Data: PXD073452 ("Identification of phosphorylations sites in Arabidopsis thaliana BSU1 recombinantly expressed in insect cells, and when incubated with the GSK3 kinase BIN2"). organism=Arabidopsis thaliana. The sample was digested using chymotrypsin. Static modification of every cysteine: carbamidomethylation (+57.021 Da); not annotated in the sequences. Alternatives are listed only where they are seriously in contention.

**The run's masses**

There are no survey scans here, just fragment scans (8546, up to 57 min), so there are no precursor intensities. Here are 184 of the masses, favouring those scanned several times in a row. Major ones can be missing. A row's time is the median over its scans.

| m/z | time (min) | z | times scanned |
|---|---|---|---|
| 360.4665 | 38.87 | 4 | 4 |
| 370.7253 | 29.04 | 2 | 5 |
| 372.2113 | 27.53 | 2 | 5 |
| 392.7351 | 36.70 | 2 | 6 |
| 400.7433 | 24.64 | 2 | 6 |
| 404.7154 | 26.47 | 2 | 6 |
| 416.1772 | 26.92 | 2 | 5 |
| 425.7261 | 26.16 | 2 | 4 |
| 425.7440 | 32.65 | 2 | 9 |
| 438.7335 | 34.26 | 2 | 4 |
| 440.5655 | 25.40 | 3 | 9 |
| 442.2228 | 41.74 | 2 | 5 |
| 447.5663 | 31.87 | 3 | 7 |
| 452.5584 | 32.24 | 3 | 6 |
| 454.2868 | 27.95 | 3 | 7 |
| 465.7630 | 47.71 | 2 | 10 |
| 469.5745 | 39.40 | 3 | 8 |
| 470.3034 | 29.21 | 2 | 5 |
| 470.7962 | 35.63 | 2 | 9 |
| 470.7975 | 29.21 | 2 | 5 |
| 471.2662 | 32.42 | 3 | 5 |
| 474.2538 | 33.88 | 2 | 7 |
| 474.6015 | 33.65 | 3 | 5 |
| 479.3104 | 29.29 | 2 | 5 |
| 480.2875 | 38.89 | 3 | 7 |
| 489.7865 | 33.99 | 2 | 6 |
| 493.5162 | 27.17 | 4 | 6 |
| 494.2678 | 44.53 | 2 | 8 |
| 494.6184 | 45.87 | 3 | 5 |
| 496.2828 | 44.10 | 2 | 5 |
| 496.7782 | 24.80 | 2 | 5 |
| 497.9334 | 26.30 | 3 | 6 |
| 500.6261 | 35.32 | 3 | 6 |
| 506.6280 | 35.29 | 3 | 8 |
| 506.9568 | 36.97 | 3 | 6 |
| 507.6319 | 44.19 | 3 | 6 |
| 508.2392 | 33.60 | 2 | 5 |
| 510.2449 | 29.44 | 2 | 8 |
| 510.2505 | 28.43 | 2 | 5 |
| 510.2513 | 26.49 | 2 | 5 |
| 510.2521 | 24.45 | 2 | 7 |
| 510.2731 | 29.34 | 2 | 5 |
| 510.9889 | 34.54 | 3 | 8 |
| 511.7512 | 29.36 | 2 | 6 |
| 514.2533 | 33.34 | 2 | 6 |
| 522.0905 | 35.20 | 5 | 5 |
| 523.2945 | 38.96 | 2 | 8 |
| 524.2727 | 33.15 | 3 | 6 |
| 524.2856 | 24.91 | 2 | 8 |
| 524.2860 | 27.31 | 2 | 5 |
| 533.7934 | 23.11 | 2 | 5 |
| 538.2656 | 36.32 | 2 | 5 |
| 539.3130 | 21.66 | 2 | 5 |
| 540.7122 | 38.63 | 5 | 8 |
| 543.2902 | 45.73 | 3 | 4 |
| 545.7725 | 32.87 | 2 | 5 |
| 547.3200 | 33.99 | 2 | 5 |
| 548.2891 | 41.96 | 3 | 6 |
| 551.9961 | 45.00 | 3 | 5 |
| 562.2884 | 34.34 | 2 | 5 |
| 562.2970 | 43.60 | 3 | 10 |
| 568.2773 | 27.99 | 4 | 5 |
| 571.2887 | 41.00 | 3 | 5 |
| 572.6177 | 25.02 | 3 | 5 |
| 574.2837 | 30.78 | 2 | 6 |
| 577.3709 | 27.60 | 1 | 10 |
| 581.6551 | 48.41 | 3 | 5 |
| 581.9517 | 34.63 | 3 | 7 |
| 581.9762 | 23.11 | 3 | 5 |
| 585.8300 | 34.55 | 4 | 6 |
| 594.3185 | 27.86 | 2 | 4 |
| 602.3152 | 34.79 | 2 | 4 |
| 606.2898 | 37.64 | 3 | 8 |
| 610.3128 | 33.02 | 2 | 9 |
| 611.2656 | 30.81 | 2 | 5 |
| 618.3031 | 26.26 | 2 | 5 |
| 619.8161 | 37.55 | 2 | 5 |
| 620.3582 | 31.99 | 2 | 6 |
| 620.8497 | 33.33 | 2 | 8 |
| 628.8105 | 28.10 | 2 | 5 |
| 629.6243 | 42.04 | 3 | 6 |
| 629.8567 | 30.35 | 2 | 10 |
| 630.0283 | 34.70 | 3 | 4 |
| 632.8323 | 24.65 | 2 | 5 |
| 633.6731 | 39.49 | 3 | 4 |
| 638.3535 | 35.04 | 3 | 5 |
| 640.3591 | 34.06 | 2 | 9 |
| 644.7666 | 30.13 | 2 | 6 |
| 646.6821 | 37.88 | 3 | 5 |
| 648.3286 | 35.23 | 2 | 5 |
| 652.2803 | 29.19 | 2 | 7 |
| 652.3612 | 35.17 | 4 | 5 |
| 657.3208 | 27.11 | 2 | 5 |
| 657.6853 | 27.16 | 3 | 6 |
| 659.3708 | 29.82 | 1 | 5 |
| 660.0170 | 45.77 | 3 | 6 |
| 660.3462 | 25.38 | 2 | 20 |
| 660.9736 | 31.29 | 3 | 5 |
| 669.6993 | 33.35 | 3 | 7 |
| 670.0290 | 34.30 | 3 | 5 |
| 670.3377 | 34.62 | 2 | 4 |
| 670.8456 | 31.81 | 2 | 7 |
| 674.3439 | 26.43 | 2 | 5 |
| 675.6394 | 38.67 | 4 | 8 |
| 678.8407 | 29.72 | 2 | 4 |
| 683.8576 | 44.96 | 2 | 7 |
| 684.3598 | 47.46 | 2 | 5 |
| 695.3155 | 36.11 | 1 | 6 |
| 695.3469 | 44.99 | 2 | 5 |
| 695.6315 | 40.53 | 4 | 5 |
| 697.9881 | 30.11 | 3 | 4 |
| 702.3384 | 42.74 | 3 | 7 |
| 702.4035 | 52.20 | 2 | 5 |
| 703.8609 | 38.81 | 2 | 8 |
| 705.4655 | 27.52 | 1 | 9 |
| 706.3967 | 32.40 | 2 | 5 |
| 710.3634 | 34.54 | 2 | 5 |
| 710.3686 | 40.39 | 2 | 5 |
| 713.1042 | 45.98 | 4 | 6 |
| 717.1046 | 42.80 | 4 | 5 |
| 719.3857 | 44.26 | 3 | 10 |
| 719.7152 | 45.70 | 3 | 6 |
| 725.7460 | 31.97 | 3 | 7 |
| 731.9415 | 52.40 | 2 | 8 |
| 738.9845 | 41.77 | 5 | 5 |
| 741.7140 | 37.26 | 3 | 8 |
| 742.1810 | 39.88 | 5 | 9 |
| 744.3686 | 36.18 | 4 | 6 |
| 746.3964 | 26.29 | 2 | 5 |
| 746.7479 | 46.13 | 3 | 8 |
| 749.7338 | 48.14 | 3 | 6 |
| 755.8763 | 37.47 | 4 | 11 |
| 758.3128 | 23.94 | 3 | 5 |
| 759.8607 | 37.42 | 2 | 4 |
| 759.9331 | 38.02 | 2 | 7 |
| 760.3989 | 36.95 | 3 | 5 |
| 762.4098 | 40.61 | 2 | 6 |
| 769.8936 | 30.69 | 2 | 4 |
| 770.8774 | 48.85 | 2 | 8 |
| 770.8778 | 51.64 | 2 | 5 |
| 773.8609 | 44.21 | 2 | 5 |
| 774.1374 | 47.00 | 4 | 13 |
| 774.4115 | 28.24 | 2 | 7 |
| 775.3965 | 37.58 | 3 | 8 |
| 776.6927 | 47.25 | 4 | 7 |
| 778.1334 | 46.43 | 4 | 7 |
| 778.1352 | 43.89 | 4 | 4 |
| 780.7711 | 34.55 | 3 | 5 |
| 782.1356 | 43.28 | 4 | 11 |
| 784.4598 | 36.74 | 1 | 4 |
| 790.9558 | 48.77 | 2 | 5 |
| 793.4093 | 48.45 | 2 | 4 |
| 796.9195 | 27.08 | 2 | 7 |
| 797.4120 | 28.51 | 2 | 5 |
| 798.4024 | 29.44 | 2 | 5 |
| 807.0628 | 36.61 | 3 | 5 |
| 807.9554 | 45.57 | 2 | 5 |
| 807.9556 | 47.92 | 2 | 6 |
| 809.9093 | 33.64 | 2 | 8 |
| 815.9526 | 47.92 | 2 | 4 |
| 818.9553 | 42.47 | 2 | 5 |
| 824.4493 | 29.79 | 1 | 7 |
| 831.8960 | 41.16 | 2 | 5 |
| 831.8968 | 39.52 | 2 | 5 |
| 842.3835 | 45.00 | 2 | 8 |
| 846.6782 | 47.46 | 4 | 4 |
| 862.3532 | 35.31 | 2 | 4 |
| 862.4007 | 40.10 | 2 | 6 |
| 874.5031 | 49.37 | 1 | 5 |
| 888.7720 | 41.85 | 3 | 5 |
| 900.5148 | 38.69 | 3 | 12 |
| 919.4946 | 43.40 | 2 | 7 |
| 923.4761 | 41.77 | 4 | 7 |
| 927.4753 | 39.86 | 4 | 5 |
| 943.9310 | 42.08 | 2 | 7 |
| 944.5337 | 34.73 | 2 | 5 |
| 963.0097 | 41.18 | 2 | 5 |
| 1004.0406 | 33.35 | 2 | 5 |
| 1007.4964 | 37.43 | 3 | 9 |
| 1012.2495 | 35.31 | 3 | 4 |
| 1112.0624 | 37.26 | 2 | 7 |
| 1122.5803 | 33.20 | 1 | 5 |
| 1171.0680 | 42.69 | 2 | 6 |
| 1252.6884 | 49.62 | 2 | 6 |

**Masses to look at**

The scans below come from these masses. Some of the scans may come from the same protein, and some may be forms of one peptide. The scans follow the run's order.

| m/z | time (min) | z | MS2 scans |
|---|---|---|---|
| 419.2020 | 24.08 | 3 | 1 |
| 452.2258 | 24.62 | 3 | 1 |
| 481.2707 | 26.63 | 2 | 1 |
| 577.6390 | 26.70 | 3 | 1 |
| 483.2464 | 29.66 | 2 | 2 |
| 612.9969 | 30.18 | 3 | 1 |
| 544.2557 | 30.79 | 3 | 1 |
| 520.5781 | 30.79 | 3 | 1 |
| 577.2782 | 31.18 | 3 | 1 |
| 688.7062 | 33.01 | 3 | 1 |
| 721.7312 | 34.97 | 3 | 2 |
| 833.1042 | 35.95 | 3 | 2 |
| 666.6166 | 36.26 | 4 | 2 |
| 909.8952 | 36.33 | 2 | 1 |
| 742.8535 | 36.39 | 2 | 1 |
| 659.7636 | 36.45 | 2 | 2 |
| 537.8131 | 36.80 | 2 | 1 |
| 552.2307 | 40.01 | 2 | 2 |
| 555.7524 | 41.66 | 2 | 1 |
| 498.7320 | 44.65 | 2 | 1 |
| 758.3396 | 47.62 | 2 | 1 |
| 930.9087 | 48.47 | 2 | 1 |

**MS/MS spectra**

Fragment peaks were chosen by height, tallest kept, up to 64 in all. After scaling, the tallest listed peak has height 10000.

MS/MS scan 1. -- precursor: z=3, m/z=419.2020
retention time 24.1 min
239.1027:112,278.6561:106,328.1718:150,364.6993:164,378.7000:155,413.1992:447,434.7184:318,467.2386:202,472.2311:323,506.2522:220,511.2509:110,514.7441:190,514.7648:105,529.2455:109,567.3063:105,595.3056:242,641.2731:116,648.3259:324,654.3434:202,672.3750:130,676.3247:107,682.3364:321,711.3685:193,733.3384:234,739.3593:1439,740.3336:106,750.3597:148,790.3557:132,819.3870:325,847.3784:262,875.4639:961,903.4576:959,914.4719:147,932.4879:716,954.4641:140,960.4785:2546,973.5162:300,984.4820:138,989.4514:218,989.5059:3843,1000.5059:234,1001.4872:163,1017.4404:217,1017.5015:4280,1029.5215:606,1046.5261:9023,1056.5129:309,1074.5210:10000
Matches:
* ARGGGRGSGFGGGY, 85%
From: Keratin, type II cytoskeletal 1 (KRT1, P04264, Homo sapiens) (or a close relative), a common contaminant
Peak identities: y(2)+ at 239.1027; int. RGGG at 328.1718; b(9)++ at 378.7000; parent-H2O+++ at 413.1992; b(11)-NH3++ at 472.2311; b(7)-NH3+ at 595.3056; b(8)-NH3+ at 682.3364; b(9)-NH3+ at 739.3593; a(10)+ at 875.4639; b(10)+ at 903.4576; a(11)+ at 932.4879; b(11)+ at 960.4785; a(12)+ at 989.5059; b(12)+ at 1017.5015; a(13)+ at 1046.5261; b(13)-H2O+ at 1056.5129; b(13)+ at 1074.5210

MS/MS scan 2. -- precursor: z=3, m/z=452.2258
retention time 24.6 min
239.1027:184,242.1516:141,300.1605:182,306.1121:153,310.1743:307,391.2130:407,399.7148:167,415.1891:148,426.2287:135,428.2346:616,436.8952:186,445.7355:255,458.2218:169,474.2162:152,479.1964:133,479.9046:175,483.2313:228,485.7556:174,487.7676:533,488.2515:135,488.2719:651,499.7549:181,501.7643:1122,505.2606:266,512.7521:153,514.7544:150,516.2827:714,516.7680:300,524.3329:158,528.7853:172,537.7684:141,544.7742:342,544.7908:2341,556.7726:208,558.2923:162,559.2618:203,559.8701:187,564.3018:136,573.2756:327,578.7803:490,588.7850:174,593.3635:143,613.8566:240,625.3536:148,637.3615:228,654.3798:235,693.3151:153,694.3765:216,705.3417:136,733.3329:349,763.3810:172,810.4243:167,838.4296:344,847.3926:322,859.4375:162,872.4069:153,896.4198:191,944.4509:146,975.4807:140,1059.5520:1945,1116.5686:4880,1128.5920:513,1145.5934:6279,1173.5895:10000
Compared with scan 1, this peptide measures about 99.07 Da heavier. Recurring here: scan 1's y(2)+. Moved by the same mass, divided by the ion's charge: scan 1's b(9)++ to 428.2346 (b(10)++ here), b(11)+ to 1059.5520 (b(12)+ here), b(12)+ to 1116.5686 (b(13)+ here), b(13)+ to 1173.5895 (b(14)+ here).
Matches:
* VARGGGRGSGFGGGY, 99%
From: Keratin, type II cytoskeletal 1 (KRT1, P04264, Homo sapiens) (or a close relative), a common contaminant
Peak identities: y(2)+ at 239.1027; b(9)-NH3++ at 391.2130; b(9)++ at 399.7148; b(10)++ at 428.2346; b(11)++ at 501.7643; b(14)-NH3++ at 578.7803; b(7)-NH3+ at 637.3615; b(7)+ at 654.3798; b(8)-NH3+ at 694.3765; b(10)-NH3+ at 838.4296; b(12)+ at 1059.5520; b(13)+ at 1116.5686; a(14)+ at 1145.5934; b(14)+ at 1173.5895

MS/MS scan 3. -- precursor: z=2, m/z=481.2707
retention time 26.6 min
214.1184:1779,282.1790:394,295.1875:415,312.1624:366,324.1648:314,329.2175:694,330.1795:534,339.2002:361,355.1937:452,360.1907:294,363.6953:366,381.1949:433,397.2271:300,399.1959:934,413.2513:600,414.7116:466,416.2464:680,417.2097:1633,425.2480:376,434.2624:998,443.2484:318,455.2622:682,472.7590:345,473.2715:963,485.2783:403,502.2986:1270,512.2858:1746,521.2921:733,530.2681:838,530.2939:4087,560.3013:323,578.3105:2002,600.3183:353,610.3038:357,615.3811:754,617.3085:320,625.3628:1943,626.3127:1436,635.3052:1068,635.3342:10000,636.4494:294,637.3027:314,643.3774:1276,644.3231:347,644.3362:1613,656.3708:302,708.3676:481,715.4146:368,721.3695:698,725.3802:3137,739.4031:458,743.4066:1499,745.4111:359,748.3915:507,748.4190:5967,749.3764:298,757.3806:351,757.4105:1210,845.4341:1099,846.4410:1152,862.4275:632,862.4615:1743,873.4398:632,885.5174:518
Matches:
* VNLGGSKSIS, 99%
From: Keratin, type II cytoskeletal 1 (KRT1, P04264, Homo sapiens) (or a close relative), a common contaminant
Peak identities: b(2)+ at 214.1184; int. KSI at 329.2175; int. GGSK at 330.1795; b(8)-NH3++ at 363.6953; y(4)-H2O+ at 416.2464; y(4)+ at 434.2624; parent-NH3++ at 472.7590; y(5)+ at 521.2921; y(6)-H2O+ at 560.3013; y(6)+ at 578.3105; y(7)+ at 635.3342; b(7)+ at 656.3708; b(8)+ at 743.4066; y(8)+ at 748.4190; y(9)-NH3+ at 845.4341; y(9)-NH3+ iso1 at 846.4410; y(9)+ at 862.4615

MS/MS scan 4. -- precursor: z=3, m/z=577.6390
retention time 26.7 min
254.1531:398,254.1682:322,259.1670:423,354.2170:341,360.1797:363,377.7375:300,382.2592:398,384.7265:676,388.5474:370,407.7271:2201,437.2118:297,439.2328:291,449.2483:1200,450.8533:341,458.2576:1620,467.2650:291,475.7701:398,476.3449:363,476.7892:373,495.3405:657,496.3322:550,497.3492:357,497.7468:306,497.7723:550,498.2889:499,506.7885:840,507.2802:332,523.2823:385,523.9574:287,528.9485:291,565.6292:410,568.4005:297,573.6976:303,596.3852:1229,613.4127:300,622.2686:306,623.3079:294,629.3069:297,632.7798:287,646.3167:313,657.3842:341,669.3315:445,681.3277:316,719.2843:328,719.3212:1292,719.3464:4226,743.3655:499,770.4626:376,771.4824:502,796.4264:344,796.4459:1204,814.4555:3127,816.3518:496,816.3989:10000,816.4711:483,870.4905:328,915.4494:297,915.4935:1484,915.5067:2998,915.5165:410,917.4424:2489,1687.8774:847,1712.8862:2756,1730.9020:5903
Matches: no peptide assigned

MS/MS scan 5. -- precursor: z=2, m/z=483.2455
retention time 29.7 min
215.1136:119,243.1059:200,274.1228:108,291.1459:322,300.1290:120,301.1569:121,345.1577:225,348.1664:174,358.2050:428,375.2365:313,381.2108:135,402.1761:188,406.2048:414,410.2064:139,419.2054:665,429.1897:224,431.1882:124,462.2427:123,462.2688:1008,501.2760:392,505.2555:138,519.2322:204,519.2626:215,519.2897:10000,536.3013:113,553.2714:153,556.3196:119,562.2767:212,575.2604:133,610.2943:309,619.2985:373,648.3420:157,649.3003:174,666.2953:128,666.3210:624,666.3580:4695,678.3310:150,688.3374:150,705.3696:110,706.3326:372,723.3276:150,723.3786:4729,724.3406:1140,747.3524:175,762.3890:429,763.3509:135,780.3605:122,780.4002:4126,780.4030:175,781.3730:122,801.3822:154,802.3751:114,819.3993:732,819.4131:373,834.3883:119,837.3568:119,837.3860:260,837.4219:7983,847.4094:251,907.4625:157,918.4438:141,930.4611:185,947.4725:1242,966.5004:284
Matches:
* GAGGGFGSRSL, 99%
From: Keratin, type II cytoskeletal 1 (KRT1, P04264, Homo sapiens) (or a close relative), a common contaminant
Peak identities: a(4)+ at 215.1136; b(4)+ at 243.1059; b(5)+ at 300.1290; y(3)-NH3+ at 358.2050; y(3)+ at 375.2365; y(9)-H2O++ at 410.2064; b(6)-H2O+ at 429.1897; y(4)+ at 462.2688; y(5)-H2O+ at 501.2760; y(5)+ at 519.2897; y(6)-H2O+ at 648.3420; y(6)+ at 666.3580; y(7)-H2O+ at 705.3696; y(7)+ at 723.3786; b(9)+ at 747.3524; y(8)-H2O+ at 762.3890; y(8)+ at 780.4002; y(9)-H2O+ at 819.4131; b(10)+ at 834.3883; y(9)+ at 837.4219

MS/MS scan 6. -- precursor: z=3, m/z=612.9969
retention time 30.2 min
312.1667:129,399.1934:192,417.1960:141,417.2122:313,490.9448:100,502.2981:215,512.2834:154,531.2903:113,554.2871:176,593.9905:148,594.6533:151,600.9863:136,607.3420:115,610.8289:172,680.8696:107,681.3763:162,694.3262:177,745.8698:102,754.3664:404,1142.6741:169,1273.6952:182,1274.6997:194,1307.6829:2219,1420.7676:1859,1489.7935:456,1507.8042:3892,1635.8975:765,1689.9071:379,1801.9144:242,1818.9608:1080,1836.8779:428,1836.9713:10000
Matches:
* GGSKSISISVARGGGRGSGF, 90%
From: Keratin, type II cytoskeletal 1 (KRT1, P04264, Homo sapiens) (or a close relative), a common contaminant
Peak identities: b(4)-H2O+ at 312.1667; b(5)+ at 417.2122; b(6)-H2O+ at 512.2834; y(12)++ at 554.2871; y(19)+++ at 593.9905; y(13)++ at 610.8289; y(8)+ at 694.3262; y(14)+ at 1307.6829; y(15)+ at 1420.7676; y(16)-H2O+ at 1489.7935; y(16)+ at 1507.8042; y(17)+ at 1635.8975; parent+ at 1836.9713

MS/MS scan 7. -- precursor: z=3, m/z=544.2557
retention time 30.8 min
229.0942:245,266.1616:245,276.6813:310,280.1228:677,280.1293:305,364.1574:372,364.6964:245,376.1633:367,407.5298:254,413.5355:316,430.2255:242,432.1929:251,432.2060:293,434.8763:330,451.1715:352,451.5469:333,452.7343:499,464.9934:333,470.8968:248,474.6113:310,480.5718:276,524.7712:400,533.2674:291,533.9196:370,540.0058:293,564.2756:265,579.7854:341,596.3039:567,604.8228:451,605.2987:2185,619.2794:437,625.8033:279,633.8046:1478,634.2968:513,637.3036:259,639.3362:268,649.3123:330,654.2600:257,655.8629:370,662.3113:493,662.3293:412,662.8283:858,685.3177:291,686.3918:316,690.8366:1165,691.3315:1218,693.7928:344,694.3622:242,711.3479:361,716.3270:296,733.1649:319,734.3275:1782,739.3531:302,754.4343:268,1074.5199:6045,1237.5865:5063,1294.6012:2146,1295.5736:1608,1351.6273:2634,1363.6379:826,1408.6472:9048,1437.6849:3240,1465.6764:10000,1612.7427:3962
Matches:
* ARGGGRGSGFGGGYGGGGF, 55%
From: Keratin, type II cytoskeletal 1 (KRT1, P04264, Homo sapiens) (or a close relative), a common contaminant, if the peptide is right
Peak identities: int. GGGG at 229.0942; y(3)+ at 280.1293; y(17)-NH3++ at 693.7928; b(9)-NH3+ at 739.3531; b(13)+ at 1074.5199; b(14)+ at 1237.5865; b(15)+ at 1294.6012; b(16)+ at 1351.6273; b(17)+ at 1408.6472; b(18)+ at 1465.6764

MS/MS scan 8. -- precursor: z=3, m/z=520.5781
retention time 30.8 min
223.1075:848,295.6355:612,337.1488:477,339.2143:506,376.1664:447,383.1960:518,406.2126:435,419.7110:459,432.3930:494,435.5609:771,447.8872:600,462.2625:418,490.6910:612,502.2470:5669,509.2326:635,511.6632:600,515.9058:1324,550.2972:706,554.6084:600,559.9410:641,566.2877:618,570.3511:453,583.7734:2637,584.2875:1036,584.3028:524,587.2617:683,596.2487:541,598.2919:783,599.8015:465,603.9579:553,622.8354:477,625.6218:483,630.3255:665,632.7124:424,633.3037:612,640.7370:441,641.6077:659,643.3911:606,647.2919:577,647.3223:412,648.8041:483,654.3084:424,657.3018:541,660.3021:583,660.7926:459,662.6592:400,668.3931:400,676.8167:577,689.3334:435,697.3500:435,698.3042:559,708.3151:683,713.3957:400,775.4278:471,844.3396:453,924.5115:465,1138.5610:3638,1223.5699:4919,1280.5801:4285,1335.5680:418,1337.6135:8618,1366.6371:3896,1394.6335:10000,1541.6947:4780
Matches:
* RGGGRGSGFGGGYGGGGF, 90%
From: Keratin, type II cytoskeletal 1 (KRT1, P04264, Homo sapiens) (or a close relative), a common contaminant
Peak identities: y(2)+ at 223.1075; y(4)+ at 337.1488; b(12)++ at 502.2470; b(13)++ at 583.7734; b(16)-H2O++ at 660.3021; b(16)-NH3++ at 660.7926; b(14)+ at 1223.5699; b(15)+ at 1280.5801; b(16)+ at 1337.6135; a(17)+ at 1366.6371; b(17)+ at 1394.6335

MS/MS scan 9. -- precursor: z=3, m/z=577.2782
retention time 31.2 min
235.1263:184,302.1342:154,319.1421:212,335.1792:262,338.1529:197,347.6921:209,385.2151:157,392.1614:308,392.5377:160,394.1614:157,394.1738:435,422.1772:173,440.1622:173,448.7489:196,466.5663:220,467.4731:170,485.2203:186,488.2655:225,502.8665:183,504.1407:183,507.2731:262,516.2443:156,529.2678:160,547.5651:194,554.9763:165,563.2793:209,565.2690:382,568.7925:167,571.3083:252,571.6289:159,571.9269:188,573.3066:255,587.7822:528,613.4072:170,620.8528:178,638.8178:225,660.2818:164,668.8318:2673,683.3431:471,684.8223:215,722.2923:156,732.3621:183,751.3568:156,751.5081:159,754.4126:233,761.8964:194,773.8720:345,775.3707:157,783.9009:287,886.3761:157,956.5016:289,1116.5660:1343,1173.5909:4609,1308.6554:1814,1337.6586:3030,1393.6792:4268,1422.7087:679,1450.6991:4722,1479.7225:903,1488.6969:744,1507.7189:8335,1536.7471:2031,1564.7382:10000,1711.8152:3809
Against scan 8, this peptide measures about 170.10 Da heavier. Shifted by that mass, divided by the ion's charge: that scan's b(13)++ to 668.8318 (b(15)++ here), b(14)+ to 1393.6792 (b(16)+ here), b(15)+ to 1450.6991 (b(17)+ here), b(16)+ to 1507.7189 (b(18)+ here), b(17)+ to 1564.7382 (b(19)+ here).
Matches:
* VARGGGRGSGFGGGYGGGGF, 90%
From: Keratin, type II cytoskeletal 1 (KRT1, P04264, Homo sapiens) (or a close relative), a common contaminant
Peak identities: y(4)-H2O+ at 319.1421; b(8)-NH3++ at 347.6921; y(5)+ at 394.1738; b(15)++ at 668.8318; b(19)-H2O++ at 773.8720; b(13)+ at 1116.5660; b(14)+ at 1173.5909; b(16)+ at 1393.6792; a(17)+ at 1422.7087; b(17)+ at 1450.6991; a(18)+ at 1479.7225; b(18)+ at 1507.7189; a(19)+ at 1536.7471; b(19)+ at 1564.7382

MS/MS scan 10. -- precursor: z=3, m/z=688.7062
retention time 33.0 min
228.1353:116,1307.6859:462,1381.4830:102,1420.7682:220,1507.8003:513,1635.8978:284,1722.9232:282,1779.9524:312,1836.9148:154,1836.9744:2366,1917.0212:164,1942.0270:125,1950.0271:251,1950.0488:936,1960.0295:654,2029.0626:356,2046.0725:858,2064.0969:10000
Relative to scan 6, the neutral mass is about 227.13 Da heavier. The peaks in common include scan 6's y(14)+, y(15)+, y(16)+ and y(17)+.
Matches:
* NLGGSKSISISVARGGGRGSGF, 90%
From: Keratin, type II cytoskeletal 1 (KRT1, P04264, Homo sapiens) (or a close relative), a common contaminant
Peak identities: b(2)+ at 228.1353; y(14)+ at 1307.6859; y(15)+ at 1420.7682; y(16)+ at 1507.8003; y(17)+ at 1635.8978; y(18)+ at 1722.9232; y(19)+ at 1779.9524; y(20)+ at 1836.9744; y(21)+ at 1950.0488; parent+ at 2064.0969

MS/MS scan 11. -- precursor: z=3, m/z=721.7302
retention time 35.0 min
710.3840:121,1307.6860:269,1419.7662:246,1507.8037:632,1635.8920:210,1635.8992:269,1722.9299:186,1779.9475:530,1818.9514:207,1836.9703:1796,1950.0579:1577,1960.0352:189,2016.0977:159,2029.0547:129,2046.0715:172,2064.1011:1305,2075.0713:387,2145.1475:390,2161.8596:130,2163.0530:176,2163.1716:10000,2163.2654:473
Compared with scan 10, this peptide measures about 99.07 Da heavier. Recurring here: scan 10's y(14)+, y(16)+, y(17)+, y(18)+, y(19)+, y(20)+ and y(21)+.
Matches:
* VNLGGSKSISISVARGGGRGSGF, 90%
From: Keratin, type II cytoskeletal 1 (KRT1, P04264, Homo sapiens) (or a close relative), a common contaminant
Peak identities: y(14)+ at 1307.6860; y(16)+ at 1507.8037; y(17)+ at 1635.8920; y(18)+ at 1722.9299; y(19)+ at 1779.9475; y(20)-H2O+ at 1818.9514; y(20)+ at 1836.9703; y(21)+ at 1950.0579; y(22)+ at 2064.1011; parent+ at 2163.1716

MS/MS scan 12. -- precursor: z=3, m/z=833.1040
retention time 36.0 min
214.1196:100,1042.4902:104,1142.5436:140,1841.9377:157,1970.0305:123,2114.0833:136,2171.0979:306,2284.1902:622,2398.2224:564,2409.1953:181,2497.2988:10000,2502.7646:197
Against scan 11, the neutral mass is about 334.12 Da heavier. Moved by the same mass: scan 11's y(16)+ to 1841.9377 (y(20)+ here), y(17)+ to 1970.0305 (y(21)+ here), y(19)+ to 2114.0833 (y(23)+ here), y(20)+ to 2171.0979 (y(24)+ here), y(21)+ to 2284.1902 (y(25)+ here).
Matches:
* VNLGGSKSISISVARGGGRGSGFGGGY, 60%
From: Keratin, type II cytoskeletal 1 (KRT1, P04264, Homo sapiens) (or a close relative), a common contaminant, if the peptide is right
Peak identities: b(2)+ at 214.1196; y(20)+ at 1841.9377; y(21)+ at 1970.0305; y(23)+ at 2114.0833; y(24)+ at 2171.0979; y(25)+ at 2284.1902; y(26)+ at 2398.2224; parent+ at 2497.2988

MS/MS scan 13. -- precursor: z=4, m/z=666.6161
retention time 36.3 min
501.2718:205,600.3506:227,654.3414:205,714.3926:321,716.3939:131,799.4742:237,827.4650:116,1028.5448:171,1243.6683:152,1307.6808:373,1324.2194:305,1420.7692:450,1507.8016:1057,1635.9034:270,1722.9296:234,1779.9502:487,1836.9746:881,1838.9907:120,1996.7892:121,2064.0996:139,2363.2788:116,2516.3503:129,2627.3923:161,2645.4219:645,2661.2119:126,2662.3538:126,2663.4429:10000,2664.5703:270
Relative to scan 11, the neutral mass is about 500.27 Da heavier. Recurring here: scan 11's y(14)+, y(16)+, y(17)+, y(18)+, y(19)+, y(20)+ and y(22)+.
Matches:
* GSRSLVNLGGSKSISISVARGGGRGSGF, 90%
From: Keratin, type II cytoskeletal 1 (KRT1, P04264, Homo sapiens) (or a close relative), a common contaminant
Peak identities: b(5)+ at 501.2718; b(6)+ at 600.3506; y(14)++ at 654.3414; b(7)+ at 714.3926; b(8)+ at 827.4650; b(11)+ at 1028.5448; b(13)+ at 1243.6683; y(14)+ at 1307.6808; y(15)+ at 1420.7692; y(16)+ at 1507.8016; y(17)+ at 1635.9034; y(18)+ at 1722.9296; y(19)+ at 1779.9502; y(20)+ at 1836.9746; y(22)+ at 2064.0996; y(25)+ at 2363.2788; parent+ at 2663.4429

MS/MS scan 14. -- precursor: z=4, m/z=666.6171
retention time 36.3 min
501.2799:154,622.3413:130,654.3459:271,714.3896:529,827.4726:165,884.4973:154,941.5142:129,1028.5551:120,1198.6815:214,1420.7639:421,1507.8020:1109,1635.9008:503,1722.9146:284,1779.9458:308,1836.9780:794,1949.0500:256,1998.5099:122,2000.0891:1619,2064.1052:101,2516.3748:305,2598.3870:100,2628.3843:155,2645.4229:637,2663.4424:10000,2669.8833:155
Same precursor as scan 13 and at about the same time. Shared peaks include that scan's y(14)++, y(15)+, y(16)+, y(17)+, y(18)+, y(19)+, y(20)+ and y(22)+.
Matches:
* GSRSLVNLGGSKSISISVARGGGRGSGF, 90%
From: Keratin, type II cytoskeletal 1 (KRT1, P04264, Homo sapiens) (or a close relative), a common contaminant
Peak identities: b(5)+ at 501.2799; b(13)++ at 622.3413; y(14)++ at 654.3459; b(7)+ at 714.3896; b(8)+ at 827.4726; b(9)+ at 884.4973; b(10)+ at 941.5142; b(11)+ at 1028.5551; y(15)+ at 1420.7639; y(16)+ at 1507.8020; y(17)+ at 1635.9008; y(18)+ at 1722.9146; y(19)+ at 1779.9458; y(20)+ at 1836.9780; y(22)+ at 2064.1052; parent+ at 2663.4424

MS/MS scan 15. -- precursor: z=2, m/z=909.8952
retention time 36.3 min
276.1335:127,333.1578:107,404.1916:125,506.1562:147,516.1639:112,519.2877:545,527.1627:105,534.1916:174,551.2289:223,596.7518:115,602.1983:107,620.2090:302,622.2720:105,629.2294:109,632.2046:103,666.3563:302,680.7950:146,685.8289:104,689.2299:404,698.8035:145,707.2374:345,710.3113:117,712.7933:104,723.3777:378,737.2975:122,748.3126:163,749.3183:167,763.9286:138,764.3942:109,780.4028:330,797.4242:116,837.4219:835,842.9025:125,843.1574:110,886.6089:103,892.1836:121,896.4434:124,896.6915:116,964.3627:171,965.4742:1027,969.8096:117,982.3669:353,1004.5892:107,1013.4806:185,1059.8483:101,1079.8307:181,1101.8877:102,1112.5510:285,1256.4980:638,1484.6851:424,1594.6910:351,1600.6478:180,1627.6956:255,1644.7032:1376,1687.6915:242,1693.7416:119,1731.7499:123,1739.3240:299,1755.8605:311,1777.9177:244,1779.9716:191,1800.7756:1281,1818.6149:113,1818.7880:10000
Against scan 5, this peptide measures about 853.30 Da heavier. The peaks in common include that scan's y(5)+, y(6)+, y(7)+, y(8)+ and y(9)+. Shifted by that mass: scan 5's b(9)+ to 1600.6478 (b(19)+ here), b(10)+ to 1687.6915 (b(20)+ here).
Matches:
* SSCGGGGGSFGAGGGFGSRSL, 99%
From: Keratin, type II cytoskeletal 1 (KRT1, P04264, Homo sapiens) (or a close relative), a common contaminant
Peak identities: int. FGA at 276.1335; int. FGAG at 333.1578; b(6)+ at 506.1562; y(5)+ at 519.2877; b(8)-H2O+ at 602.1983; b(8)+ at 620.2090; y(6)+ at 666.3563; y(16)++ at 685.8289; b(9)-H2O+ at 689.2299; b(9)+ at 707.2374; y(7)+ at 723.3777; y(8)+ at 780.4028; y(9)+ at 837.4219; b(12)-H2O+ at 964.3627; y(11)+ at 965.4742; b(12)+ at 982.3669; y(12)+ at 1112.5510; y(18)+ at 1484.6851; b(19)+ at 1600.6478; y(19)-NH3+ at 1627.6956; y(19)+ at 1644.7032; b(20)+ at 1687.6915; y(20)+ at 1731.7499; parent+ at 1818.7880

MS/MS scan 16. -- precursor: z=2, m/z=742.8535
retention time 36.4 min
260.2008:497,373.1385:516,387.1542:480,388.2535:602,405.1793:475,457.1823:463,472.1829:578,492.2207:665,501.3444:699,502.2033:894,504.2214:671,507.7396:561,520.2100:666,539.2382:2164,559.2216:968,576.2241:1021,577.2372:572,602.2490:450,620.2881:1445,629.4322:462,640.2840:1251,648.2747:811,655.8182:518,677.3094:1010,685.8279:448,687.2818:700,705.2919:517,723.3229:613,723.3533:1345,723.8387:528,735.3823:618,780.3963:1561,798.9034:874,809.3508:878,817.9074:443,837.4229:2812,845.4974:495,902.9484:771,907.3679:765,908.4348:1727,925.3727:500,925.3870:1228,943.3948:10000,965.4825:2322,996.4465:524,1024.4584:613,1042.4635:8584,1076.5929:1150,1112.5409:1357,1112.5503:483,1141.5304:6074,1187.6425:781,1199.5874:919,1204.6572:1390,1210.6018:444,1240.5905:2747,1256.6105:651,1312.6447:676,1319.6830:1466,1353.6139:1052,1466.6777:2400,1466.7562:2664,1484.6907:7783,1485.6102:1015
Relative to scan 15, the neutral mass is about 334.08 Da lighter. Recurring here: scan 15's y(8)+, y(9)+, y(11)+, y(12)+ and y(16)++. Shifted by that mass: that scan's b(12)+ to 648.2747 (b(9)+ here), b(20)+ to 1353.6139 (b(17)+ here).
Matches:
* GGGGGSFGAGGGFGSRSL, 99%
From: Keratin, type II cytoskeletal 1 (KRT1, P04264, Homo sapiens) (or a close relative), a common contaminant
Peak identities: a(7)+ at 492.2207; b(7)-H2O+ at 502.2033; b(7)+ at 520.2100; b(8)-H2O+ at 559.2216; b(8)+ at 577.2372; y(14)-NH3++ at 620.2881; b(9)+ at 648.2747; b(17)++ at 677.3094; y(16)++ at 685.8279; b(10)-H2O+ at 687.2818; b(10)+ at 705.2919; y(8)+ at 780.3963; y(9)+ at 837.4229; y(11)+ at 965.4825; y(12)+ at 1112.5503; y(13)+ at 1199.5874; y(14)+ at 1256.6105; b(17)+ at 1353.6139; parent+ at 1484.6907

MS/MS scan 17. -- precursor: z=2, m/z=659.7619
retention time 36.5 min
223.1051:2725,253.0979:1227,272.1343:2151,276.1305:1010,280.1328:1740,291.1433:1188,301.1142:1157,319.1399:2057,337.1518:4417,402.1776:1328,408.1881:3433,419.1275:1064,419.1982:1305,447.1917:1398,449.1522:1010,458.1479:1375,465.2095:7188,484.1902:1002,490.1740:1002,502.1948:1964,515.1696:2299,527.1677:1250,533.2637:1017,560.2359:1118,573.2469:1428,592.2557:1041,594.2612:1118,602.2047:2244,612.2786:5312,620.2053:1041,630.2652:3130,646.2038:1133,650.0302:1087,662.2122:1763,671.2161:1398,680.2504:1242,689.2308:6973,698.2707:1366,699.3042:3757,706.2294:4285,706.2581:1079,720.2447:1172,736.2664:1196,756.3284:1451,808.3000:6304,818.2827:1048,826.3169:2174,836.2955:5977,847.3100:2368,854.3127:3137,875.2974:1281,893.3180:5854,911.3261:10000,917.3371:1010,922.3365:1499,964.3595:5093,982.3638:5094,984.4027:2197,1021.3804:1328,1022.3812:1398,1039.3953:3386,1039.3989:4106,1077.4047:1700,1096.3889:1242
Compared with scan 15, this peptide measures about 500.27 Da lighter. Shared peaks include that scan's b(8)+ and b(12)+. Moved by the same mass: scan 15's y(7)+ to 223.1051 (y(2)+ here), y(8)+ to 280.1328 (y(3)+ here), y(9)+ to 337.1518 (y(4)+ here), y(11)+ to 465.2095 (y(6)+ here), y(12)+ to 612.2786 (y(7)+ here).
Matches:
* SSCGGGGGSFGAGGGF, 99%
From: Keratin, type II cytoskeletal 1 (KRT1, P04264, Homo sapiens) (or a close relative), a common contaminant
Peak identities: y(2)+ at 223.1051; y(3)+ at 280.1328; y(4)-H2O+ at 319.1399; y(4)+ at 337.1518; y(5)+ at 408.1881; b(5)+ at 449.1522; y(6)+ at 465.2095; b(8)-H2O+ at 602.2047; y(7)+ at 612.2786; b(8)+ at 620.2053; b(9)-H2O+ at 689.2308; y(8)+ at 699.3042; y(9)+ at 756.3284; a(10)+ at 826.3169; b(10)-H2O+ at 836.2955; b(10)+ at 854.3127; b(11)-H2O+ at 893.3180; b(11)+ at 911.3261; b(12)-H2O+ at 964.3595; b(12)+ at 982.3638; y(13)+ at 984.4027; b(13)-H2O+ at 1021.3804; b(13)-H2O+ iso1 at 1022.3812; b(13)+ at 1039.3953

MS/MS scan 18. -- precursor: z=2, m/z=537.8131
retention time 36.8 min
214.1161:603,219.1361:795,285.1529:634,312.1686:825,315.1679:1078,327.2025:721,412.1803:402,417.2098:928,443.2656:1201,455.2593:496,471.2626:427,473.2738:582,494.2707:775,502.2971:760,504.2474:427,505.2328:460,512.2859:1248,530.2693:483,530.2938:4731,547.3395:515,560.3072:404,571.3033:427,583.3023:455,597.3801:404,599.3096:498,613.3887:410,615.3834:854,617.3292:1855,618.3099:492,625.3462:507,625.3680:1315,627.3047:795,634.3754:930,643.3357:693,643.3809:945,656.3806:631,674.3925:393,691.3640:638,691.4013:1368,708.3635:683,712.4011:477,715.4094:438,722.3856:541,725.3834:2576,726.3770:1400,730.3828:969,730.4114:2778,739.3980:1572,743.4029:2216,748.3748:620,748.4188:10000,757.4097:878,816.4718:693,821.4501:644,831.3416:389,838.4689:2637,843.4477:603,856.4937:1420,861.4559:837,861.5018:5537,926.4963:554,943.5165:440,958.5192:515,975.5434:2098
Compared with scan 3, the neutral mass is about 113.08 Da heavier. The peaks in common include that scan's b(2)+, b(7)+ and b(8)+. Moved by the same mass: scan 3's y(4)+ to 547.3395 (y(5)+ here), y(5)+ to 634.3754 (y(6)+ here), y(6)+ to 691.4013 (y(7)+ here), y(7)+ to 748.4188 (y(8)+ here), y(8)+ to 861.5018 (y(9)+ here).
Matches:
* VNLGGSKSISI, 99%
From: Keratin, type II cytoskeletal 1 (KRT1, P04264, Homo sapiens) (or a close relative), a common contaminant
Peak identities: b(2)+ at 214.1161; y(2)+ at 219.1361; int. NLG at 285.1529; int. LGGS at 315.1679; b(3)+ at 327.2025; y(5)+ at 547.3395; y(6)+ at 634.3754; b(7)+ at 656.3806; y(7)+ at 691.4013; a(8)+ at 715.4094; b(8)-H2O+ at 725.3834; b(8)-NH3+ at 726.3770; y(8)-H2O+ at 730.4114; b(8)+ at 743.4029; y(8)+ at 748.4188; b(9)-H2O+ at 838.4689; b(9)+ at 856.4937; y(9)+ at 861.5018; b(10)-NH3+ at 926.4963; b(10)+ at 943.5165; y(10)-NH3+ at 958.5192; y(10)+ at 975.5434

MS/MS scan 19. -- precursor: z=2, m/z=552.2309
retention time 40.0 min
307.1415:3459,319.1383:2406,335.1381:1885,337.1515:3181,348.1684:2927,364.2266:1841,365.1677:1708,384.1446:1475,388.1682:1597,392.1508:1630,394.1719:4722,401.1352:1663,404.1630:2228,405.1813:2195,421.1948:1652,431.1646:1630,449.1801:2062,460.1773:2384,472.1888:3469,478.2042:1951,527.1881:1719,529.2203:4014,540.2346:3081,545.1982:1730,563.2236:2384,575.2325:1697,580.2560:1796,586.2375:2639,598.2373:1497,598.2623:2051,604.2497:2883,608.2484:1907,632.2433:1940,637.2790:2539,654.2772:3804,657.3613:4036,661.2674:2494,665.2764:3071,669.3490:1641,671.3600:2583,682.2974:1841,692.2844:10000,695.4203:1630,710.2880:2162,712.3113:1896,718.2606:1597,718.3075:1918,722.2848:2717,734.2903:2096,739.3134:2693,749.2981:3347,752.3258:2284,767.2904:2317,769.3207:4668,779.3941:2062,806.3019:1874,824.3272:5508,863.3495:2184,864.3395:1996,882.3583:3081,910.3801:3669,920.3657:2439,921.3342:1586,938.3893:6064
Matches:
* GGGYGGGGFGGGGF, 99%
From: Keratin, type II cytoskeletal 1 (KRT1, P04264, Homo sapiens) (or a close relative), a common contaminant
Peak identities: a(4)+ at 307.1415; y(4)-H2O+ at 319.1383; b(4)+ at 335.1381; y(4)+ at 337.1515; b(5)+ at 392.1508; y(5)+ at 394.1719; b(6)-H2O+ at 431.1646; b(6)+ at 449.1801; b(8)+ at 563.2236; y(7)+ at 598.2623; a(9)+ at 682.2974; b(9)-H2O+ at 692.2844; b(9)+ at 710.2880; y(9)+ at 712.3113; b(10)-H2O+ at 749.2981; y(10)+ at 769.3207; b(11)+ at 824.3272; b(12)-H2O+ at 863.3495; a(13)+ at 910.3801; b(13)-H2O+ at 920.3657; b(13)+ at 938.3893

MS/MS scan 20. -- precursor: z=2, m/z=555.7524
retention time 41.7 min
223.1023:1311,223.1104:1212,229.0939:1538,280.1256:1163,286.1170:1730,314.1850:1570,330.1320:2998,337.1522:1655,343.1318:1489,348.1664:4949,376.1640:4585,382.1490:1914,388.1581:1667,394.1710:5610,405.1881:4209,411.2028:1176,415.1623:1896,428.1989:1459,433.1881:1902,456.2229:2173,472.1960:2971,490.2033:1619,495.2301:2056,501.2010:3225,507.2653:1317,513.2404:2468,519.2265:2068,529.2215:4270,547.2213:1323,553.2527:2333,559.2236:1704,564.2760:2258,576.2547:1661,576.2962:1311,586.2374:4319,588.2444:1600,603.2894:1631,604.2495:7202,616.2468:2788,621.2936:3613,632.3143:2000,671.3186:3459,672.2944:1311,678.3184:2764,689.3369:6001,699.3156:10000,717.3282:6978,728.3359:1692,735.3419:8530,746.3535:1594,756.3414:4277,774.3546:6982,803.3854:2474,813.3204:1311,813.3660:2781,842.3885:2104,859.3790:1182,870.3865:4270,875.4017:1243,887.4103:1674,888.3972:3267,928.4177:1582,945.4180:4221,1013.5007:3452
Matches:
* GGGGFGGGGIGGGGF, 99%
From: Keratin, type II cytoskeletal 1 (KRT1, P04264, Homo sapiens) (or a close relative), a common contaminant
Peak identities: y(2)+ at 223.1104; b(4)+ at 229.0939; y(3)+ at 280.1256; y(4)+ at 337.1522; a(5)+ at 348.1664; b(5)+ at 376.1640; y(5)+ at 394.1710; a(6)+ at 405.1881; b(6)+ at 433.1881; b(7)-H2O+ at 472.1960; b(7)+ at 490.2033; y(6)+ at 507.2653; b(8)-H2O+ at 529.2215; b(8)+ at 547.2213; y(7)+ at 564.2760; a(9)+ at 576.2547; b(9)-H2O+ at 586.2374; b(9)+ at 604.2495; y(8)+ at 621.2936; y(9)+ at 678.3184; a(10)+ at 689.3369; b(10)-H2O+ at 699.3156; b(10)+ at 717.3282; y(10)+ at 735.3419; a(11)+ at 746.3535; b(11)-H2O+ at 756.3414; b(11)+ at 774.3546; b(12)-H2O+ at 813.3660; b(13)-H2O+ at 870.3865; b(13)+ at 888.3972; b(14)+ at 945.4180

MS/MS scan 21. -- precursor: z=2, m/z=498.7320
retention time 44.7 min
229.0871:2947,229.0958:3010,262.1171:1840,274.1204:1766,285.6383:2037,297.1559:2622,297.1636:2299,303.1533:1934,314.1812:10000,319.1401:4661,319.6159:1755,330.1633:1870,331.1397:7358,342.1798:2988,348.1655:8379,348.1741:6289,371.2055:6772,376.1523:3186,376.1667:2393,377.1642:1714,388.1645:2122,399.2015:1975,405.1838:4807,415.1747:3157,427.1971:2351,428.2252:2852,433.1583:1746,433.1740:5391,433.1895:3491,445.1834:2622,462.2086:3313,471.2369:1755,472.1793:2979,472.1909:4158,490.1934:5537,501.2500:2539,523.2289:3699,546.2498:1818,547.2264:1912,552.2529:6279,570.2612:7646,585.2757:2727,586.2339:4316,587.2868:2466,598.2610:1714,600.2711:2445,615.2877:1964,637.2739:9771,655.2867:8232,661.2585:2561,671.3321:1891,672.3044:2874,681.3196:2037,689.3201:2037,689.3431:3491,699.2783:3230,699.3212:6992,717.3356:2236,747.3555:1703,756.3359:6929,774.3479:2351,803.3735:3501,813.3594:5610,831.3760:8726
Matches:
* GGGGIGGGGFGGF, 99%
From: Keratin, type II cytoskeletal 1 (KRT1, P04264, Homo sapiens) (or a close relative), a common contaminant
Peak identities: b(4)+ at 229.0958; y(3)-H2O+ at 262.1171; a(5)+ at 314.1812; int. GGGF at 319.1401; b(5)+ at 342.1798; a(6)+ at 371.2055; b(6)+ at 399.2015; y(4)+ at 427.1971; b(9)-H2O+ at 552.2529; b(9)+ at 570.2612; y(7)+ at 598.2610; y(8)+ at 655.2867; a(10)+ at 689.3431; b(10)-H2O+ at 699.3212; b(10)+ at 717.3356; b(11)-H2O+ at 756.3359; b(11)+ at 774.3479; b(12)-H2O+ at 813.3594; b(12)+ at 831.3760

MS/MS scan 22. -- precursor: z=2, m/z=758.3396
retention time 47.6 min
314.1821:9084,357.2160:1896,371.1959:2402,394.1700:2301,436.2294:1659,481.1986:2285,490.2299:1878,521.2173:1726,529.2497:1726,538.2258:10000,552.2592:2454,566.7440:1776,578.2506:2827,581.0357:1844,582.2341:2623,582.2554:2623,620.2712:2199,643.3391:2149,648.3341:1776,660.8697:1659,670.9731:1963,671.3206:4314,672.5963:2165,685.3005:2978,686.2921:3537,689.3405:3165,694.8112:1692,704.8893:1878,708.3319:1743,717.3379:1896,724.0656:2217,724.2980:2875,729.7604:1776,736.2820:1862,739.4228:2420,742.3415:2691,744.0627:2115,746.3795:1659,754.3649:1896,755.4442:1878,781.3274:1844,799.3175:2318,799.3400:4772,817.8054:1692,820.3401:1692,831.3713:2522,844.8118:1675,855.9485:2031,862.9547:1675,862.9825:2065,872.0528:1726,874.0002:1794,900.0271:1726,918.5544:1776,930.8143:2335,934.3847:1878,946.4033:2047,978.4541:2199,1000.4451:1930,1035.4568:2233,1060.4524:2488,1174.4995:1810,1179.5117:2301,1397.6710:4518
Compared with scan 21, this peptide measures about 519.22 Da heavier. The peaks in common include scan 21's b(10)+ and b(12)+. Moved by the same mass: that scan's y(4)+ to 946.4033 (y(11)+ here), y(8)+ to 1174.4995 (y(15)+ here).
Matches:
* GGGGIGGGGFGGFGSGGGGF, 90%
From: Keratin, type II cytoskeletal 1 (KRT1, P04264, Homo sapiens) (or a close relative), a common contaminant
Peak identities: y(5)+ at 394.1700; y(6)+ at 481.1986; y(7)+ at 538.2258; b(9)-H2O+ at 552.2592; y(8)+ at 685.3005; a(10)+ at 689.3405; b(10)+ at 717.3379; y(9)-H2O+ at 724.2980; y(10)-H2O+ at 781.3274; y(10)+ at 799.3400; b(12)+ at 831.3713; y(11)+ at 946.4033; b(13)+ at 978.4541; b(14)+ at 1035.4568; y(13)+ at 1060.4524; y(15)+ at 1174.4995; b(16)+ at 1179.5117

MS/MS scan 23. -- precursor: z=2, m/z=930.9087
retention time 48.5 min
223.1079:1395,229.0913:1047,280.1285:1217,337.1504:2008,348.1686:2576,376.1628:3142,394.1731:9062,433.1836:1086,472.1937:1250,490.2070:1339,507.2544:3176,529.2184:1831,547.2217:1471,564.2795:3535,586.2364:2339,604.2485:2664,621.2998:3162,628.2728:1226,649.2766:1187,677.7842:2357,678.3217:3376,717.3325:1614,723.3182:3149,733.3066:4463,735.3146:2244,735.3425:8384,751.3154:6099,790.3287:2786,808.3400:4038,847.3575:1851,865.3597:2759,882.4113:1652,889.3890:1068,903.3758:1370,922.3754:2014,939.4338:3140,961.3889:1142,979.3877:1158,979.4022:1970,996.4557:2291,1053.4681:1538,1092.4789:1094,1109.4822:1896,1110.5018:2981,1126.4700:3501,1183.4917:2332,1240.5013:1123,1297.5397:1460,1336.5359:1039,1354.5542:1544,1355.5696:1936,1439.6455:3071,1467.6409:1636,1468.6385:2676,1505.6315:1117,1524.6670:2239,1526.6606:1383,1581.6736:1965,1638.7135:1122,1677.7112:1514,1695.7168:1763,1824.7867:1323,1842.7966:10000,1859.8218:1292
Compared with scan 20, this peptide measures about 750.31 Da heavier. The peaks in common include that scan's y(3)+, y(4)+, y(5)+, y(6)+, y(7)+, y(8)+, y(9)+ and y(10)+. Shifted by that mass: scan 20's b(10)+ to 1467.6409 (b(20)+ here), b(11)+ to 1524.6670 (b(21)+ here), b(13)+ to 1638.7135 (b(23)+ here), b(14)+ to 1695.7168 (b(24)+ here).
Matches:
* GGGGFGGGGFGGGGFGGGGIGGGGF, 99%
From: Keratin, type II cytoskeletal 1 (KRT1, P04264, Homo sapiens) (or a close relative), a common contaminant
Peak identities: y(2)+ at 223.1079; b(4)+ at 229.0913; y(3)+ at 280.1285; y(4)+ at 337.1504; a(5)+ at 348.1686; b(5)+ at 376.1628; y(5)+ at 394.1731; b(6)+ at 433.1836; b(7)-H2O+ at 472.1937; b(7)+ at 490.2070; y(6)+ at 507.2544; b(8)-H2O+ at 529.2184; b(8)+ at 547.2217; y(7)+ at 564.2795; b(9)-H2O+ at 586.2364; b(9)+ at 604.2485; y(8)+ at 621.2998; y(9)+ at 678.3217; a(10)+ at 723.3182; b(10)-H2O+ at 733.3066; y(10)+ at 735.3425; b(10)+ at 751.3154; b(11)-H2O+ at 790.3287; b(11)+ at 808.3400; b(12)-H2O+ at 847.3575; b(12)+ at 865.3597; y(11)+ at 882.4113; b(13)+ at 922.3754; y(12)+ at 939.4338; b(14)-H2O+ at 961.3889; b(14)+ at 979.4022; y(13)+ at 996.4557; y(14)+ at 1053.4681; y(15)+ at 1110.5018; b(15)+ at 1126.4700; b(16)+ at 1183.4917; b(17)+ at 1240.5013; b(18)+ at 1297.5397; b(19)-H2O+ at 1336.5359; b(19)+ at 1354.5542; a(20)+ at 1439.6455; b(20)+ at 1467.6409; b(20)+ iso1 at 1468.6385; b(21)+ at 1524.6670; b(22)+ at 1581.6736; b(23)+ at 1638.7135; b(24)-H2O+ at 1677.7112; b(24)+ at 1695.7168

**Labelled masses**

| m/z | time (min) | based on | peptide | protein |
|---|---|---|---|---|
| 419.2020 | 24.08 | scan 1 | ARGGGRGSGFGGGY | KRT1 of Homo sapiens (or a close relative), a contaminant |
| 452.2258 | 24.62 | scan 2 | VARGGGRGSGFGGGY | KRT1 of Homo sapiens (or a close relative), a contaminant |
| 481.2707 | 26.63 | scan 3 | VNLGGSKSIS | KRT1 of Homo sapiens (or a close relative), a contaminant |
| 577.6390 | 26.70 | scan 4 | unlabelled | - |
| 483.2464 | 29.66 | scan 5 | GAGGGFGSRSL | KRT1 of Homo sapiens (or a close relative), a contaminant |
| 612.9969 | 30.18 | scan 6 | GGSKSISISVARGGGRGSGF | KRT1 of Homo sapiens (or a close relative), a contaminant |
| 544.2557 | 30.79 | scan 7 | ARGGGRGSGFGGGYGGGGF (uncertain) | KRT1 of Homo sapiens (or a close relative), a contaminant, if the peptide is right |
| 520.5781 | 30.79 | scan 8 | RGGGRGSGFGGGYGGGGF | KRT1 of Homo sapiens (or a close relative), a contaminant |
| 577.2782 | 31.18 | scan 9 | VARGGGRGSGFGGGYGGGGF | KRT1 of Homo sapiens (or a close relative), a contaminant |
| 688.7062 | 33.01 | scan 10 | NLGGSKSISISVARGGGRGSGF | KRT1 of Homo sapiens (or a close relative), a contaminant |
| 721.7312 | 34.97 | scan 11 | VNLGGSKSISISVARGGGRGSGF | KRT1 of Homo sapiens (or a close relative), a contaminant |
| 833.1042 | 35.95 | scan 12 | VNLGGSKSISISVARGGGRGSGFGGGY (uncertain) | KRT1 of Homo sapiens (or a close relative), a contaminant, if the peptide is right |
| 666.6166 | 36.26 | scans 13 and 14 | GSRSLVNLGGSKSISISVARGGGRGSGF | KRT1 of Homo sapiens (or a close relative), a contaminant |
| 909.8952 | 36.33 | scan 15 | SSCGGGGGSFGAGGGFGSRSL | KRT1 of Homo sapiens (or a close relative), a contaminant |
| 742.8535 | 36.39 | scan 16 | GGGGGSFGAGGGFGSRSL | KRT1 of Homo sapiens (or a close relative), a contaminant |
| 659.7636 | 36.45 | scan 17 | SSCGGGGGSFGAGGGF | KRT1 of Homo sapiens (or a close relative), a contaminant |
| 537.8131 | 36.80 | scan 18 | VNLGGSKSISI | KRT1 of Homo sapiens (or a close relative), a contaminant |
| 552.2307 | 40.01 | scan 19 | GGGYGGGGFGGGGF | KRT1 of Homo sapiens (or a close relative), a contaminant |
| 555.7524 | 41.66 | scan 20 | GGGGFGGGGIGGGGF | KRT1 of Homo sapiens (or a close relative), a contaminant |
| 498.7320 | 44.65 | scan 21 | GGGGIGGGGFGGF | KRT1 of Homo sapiens (or a close relative), a contaminant |
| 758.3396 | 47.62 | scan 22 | GGGGIGGGGFGGFGSGGGGF | KRT1 of Homo sapiens (or a close relative), a contaminant |
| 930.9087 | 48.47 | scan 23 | GGGGFGGGGFGGGGFGGGGIGGGGF | KRT1 of Homo sapiens (or a close relative), a contaminant |

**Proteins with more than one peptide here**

- Scans 1, 2, 3, 5, 6, 8, 9, 10, 11, 13, 14, 15, 16, 17, 18, 19, 20, 21, 22 and 23: 19 peptides of Keratin, type II cytoskeletal 1 (KRT1, P04264, Homo sapiens), a common contaminant. These scans cover residues 47-129 of its 644 residues. Scans 7 and 12 may belong here too.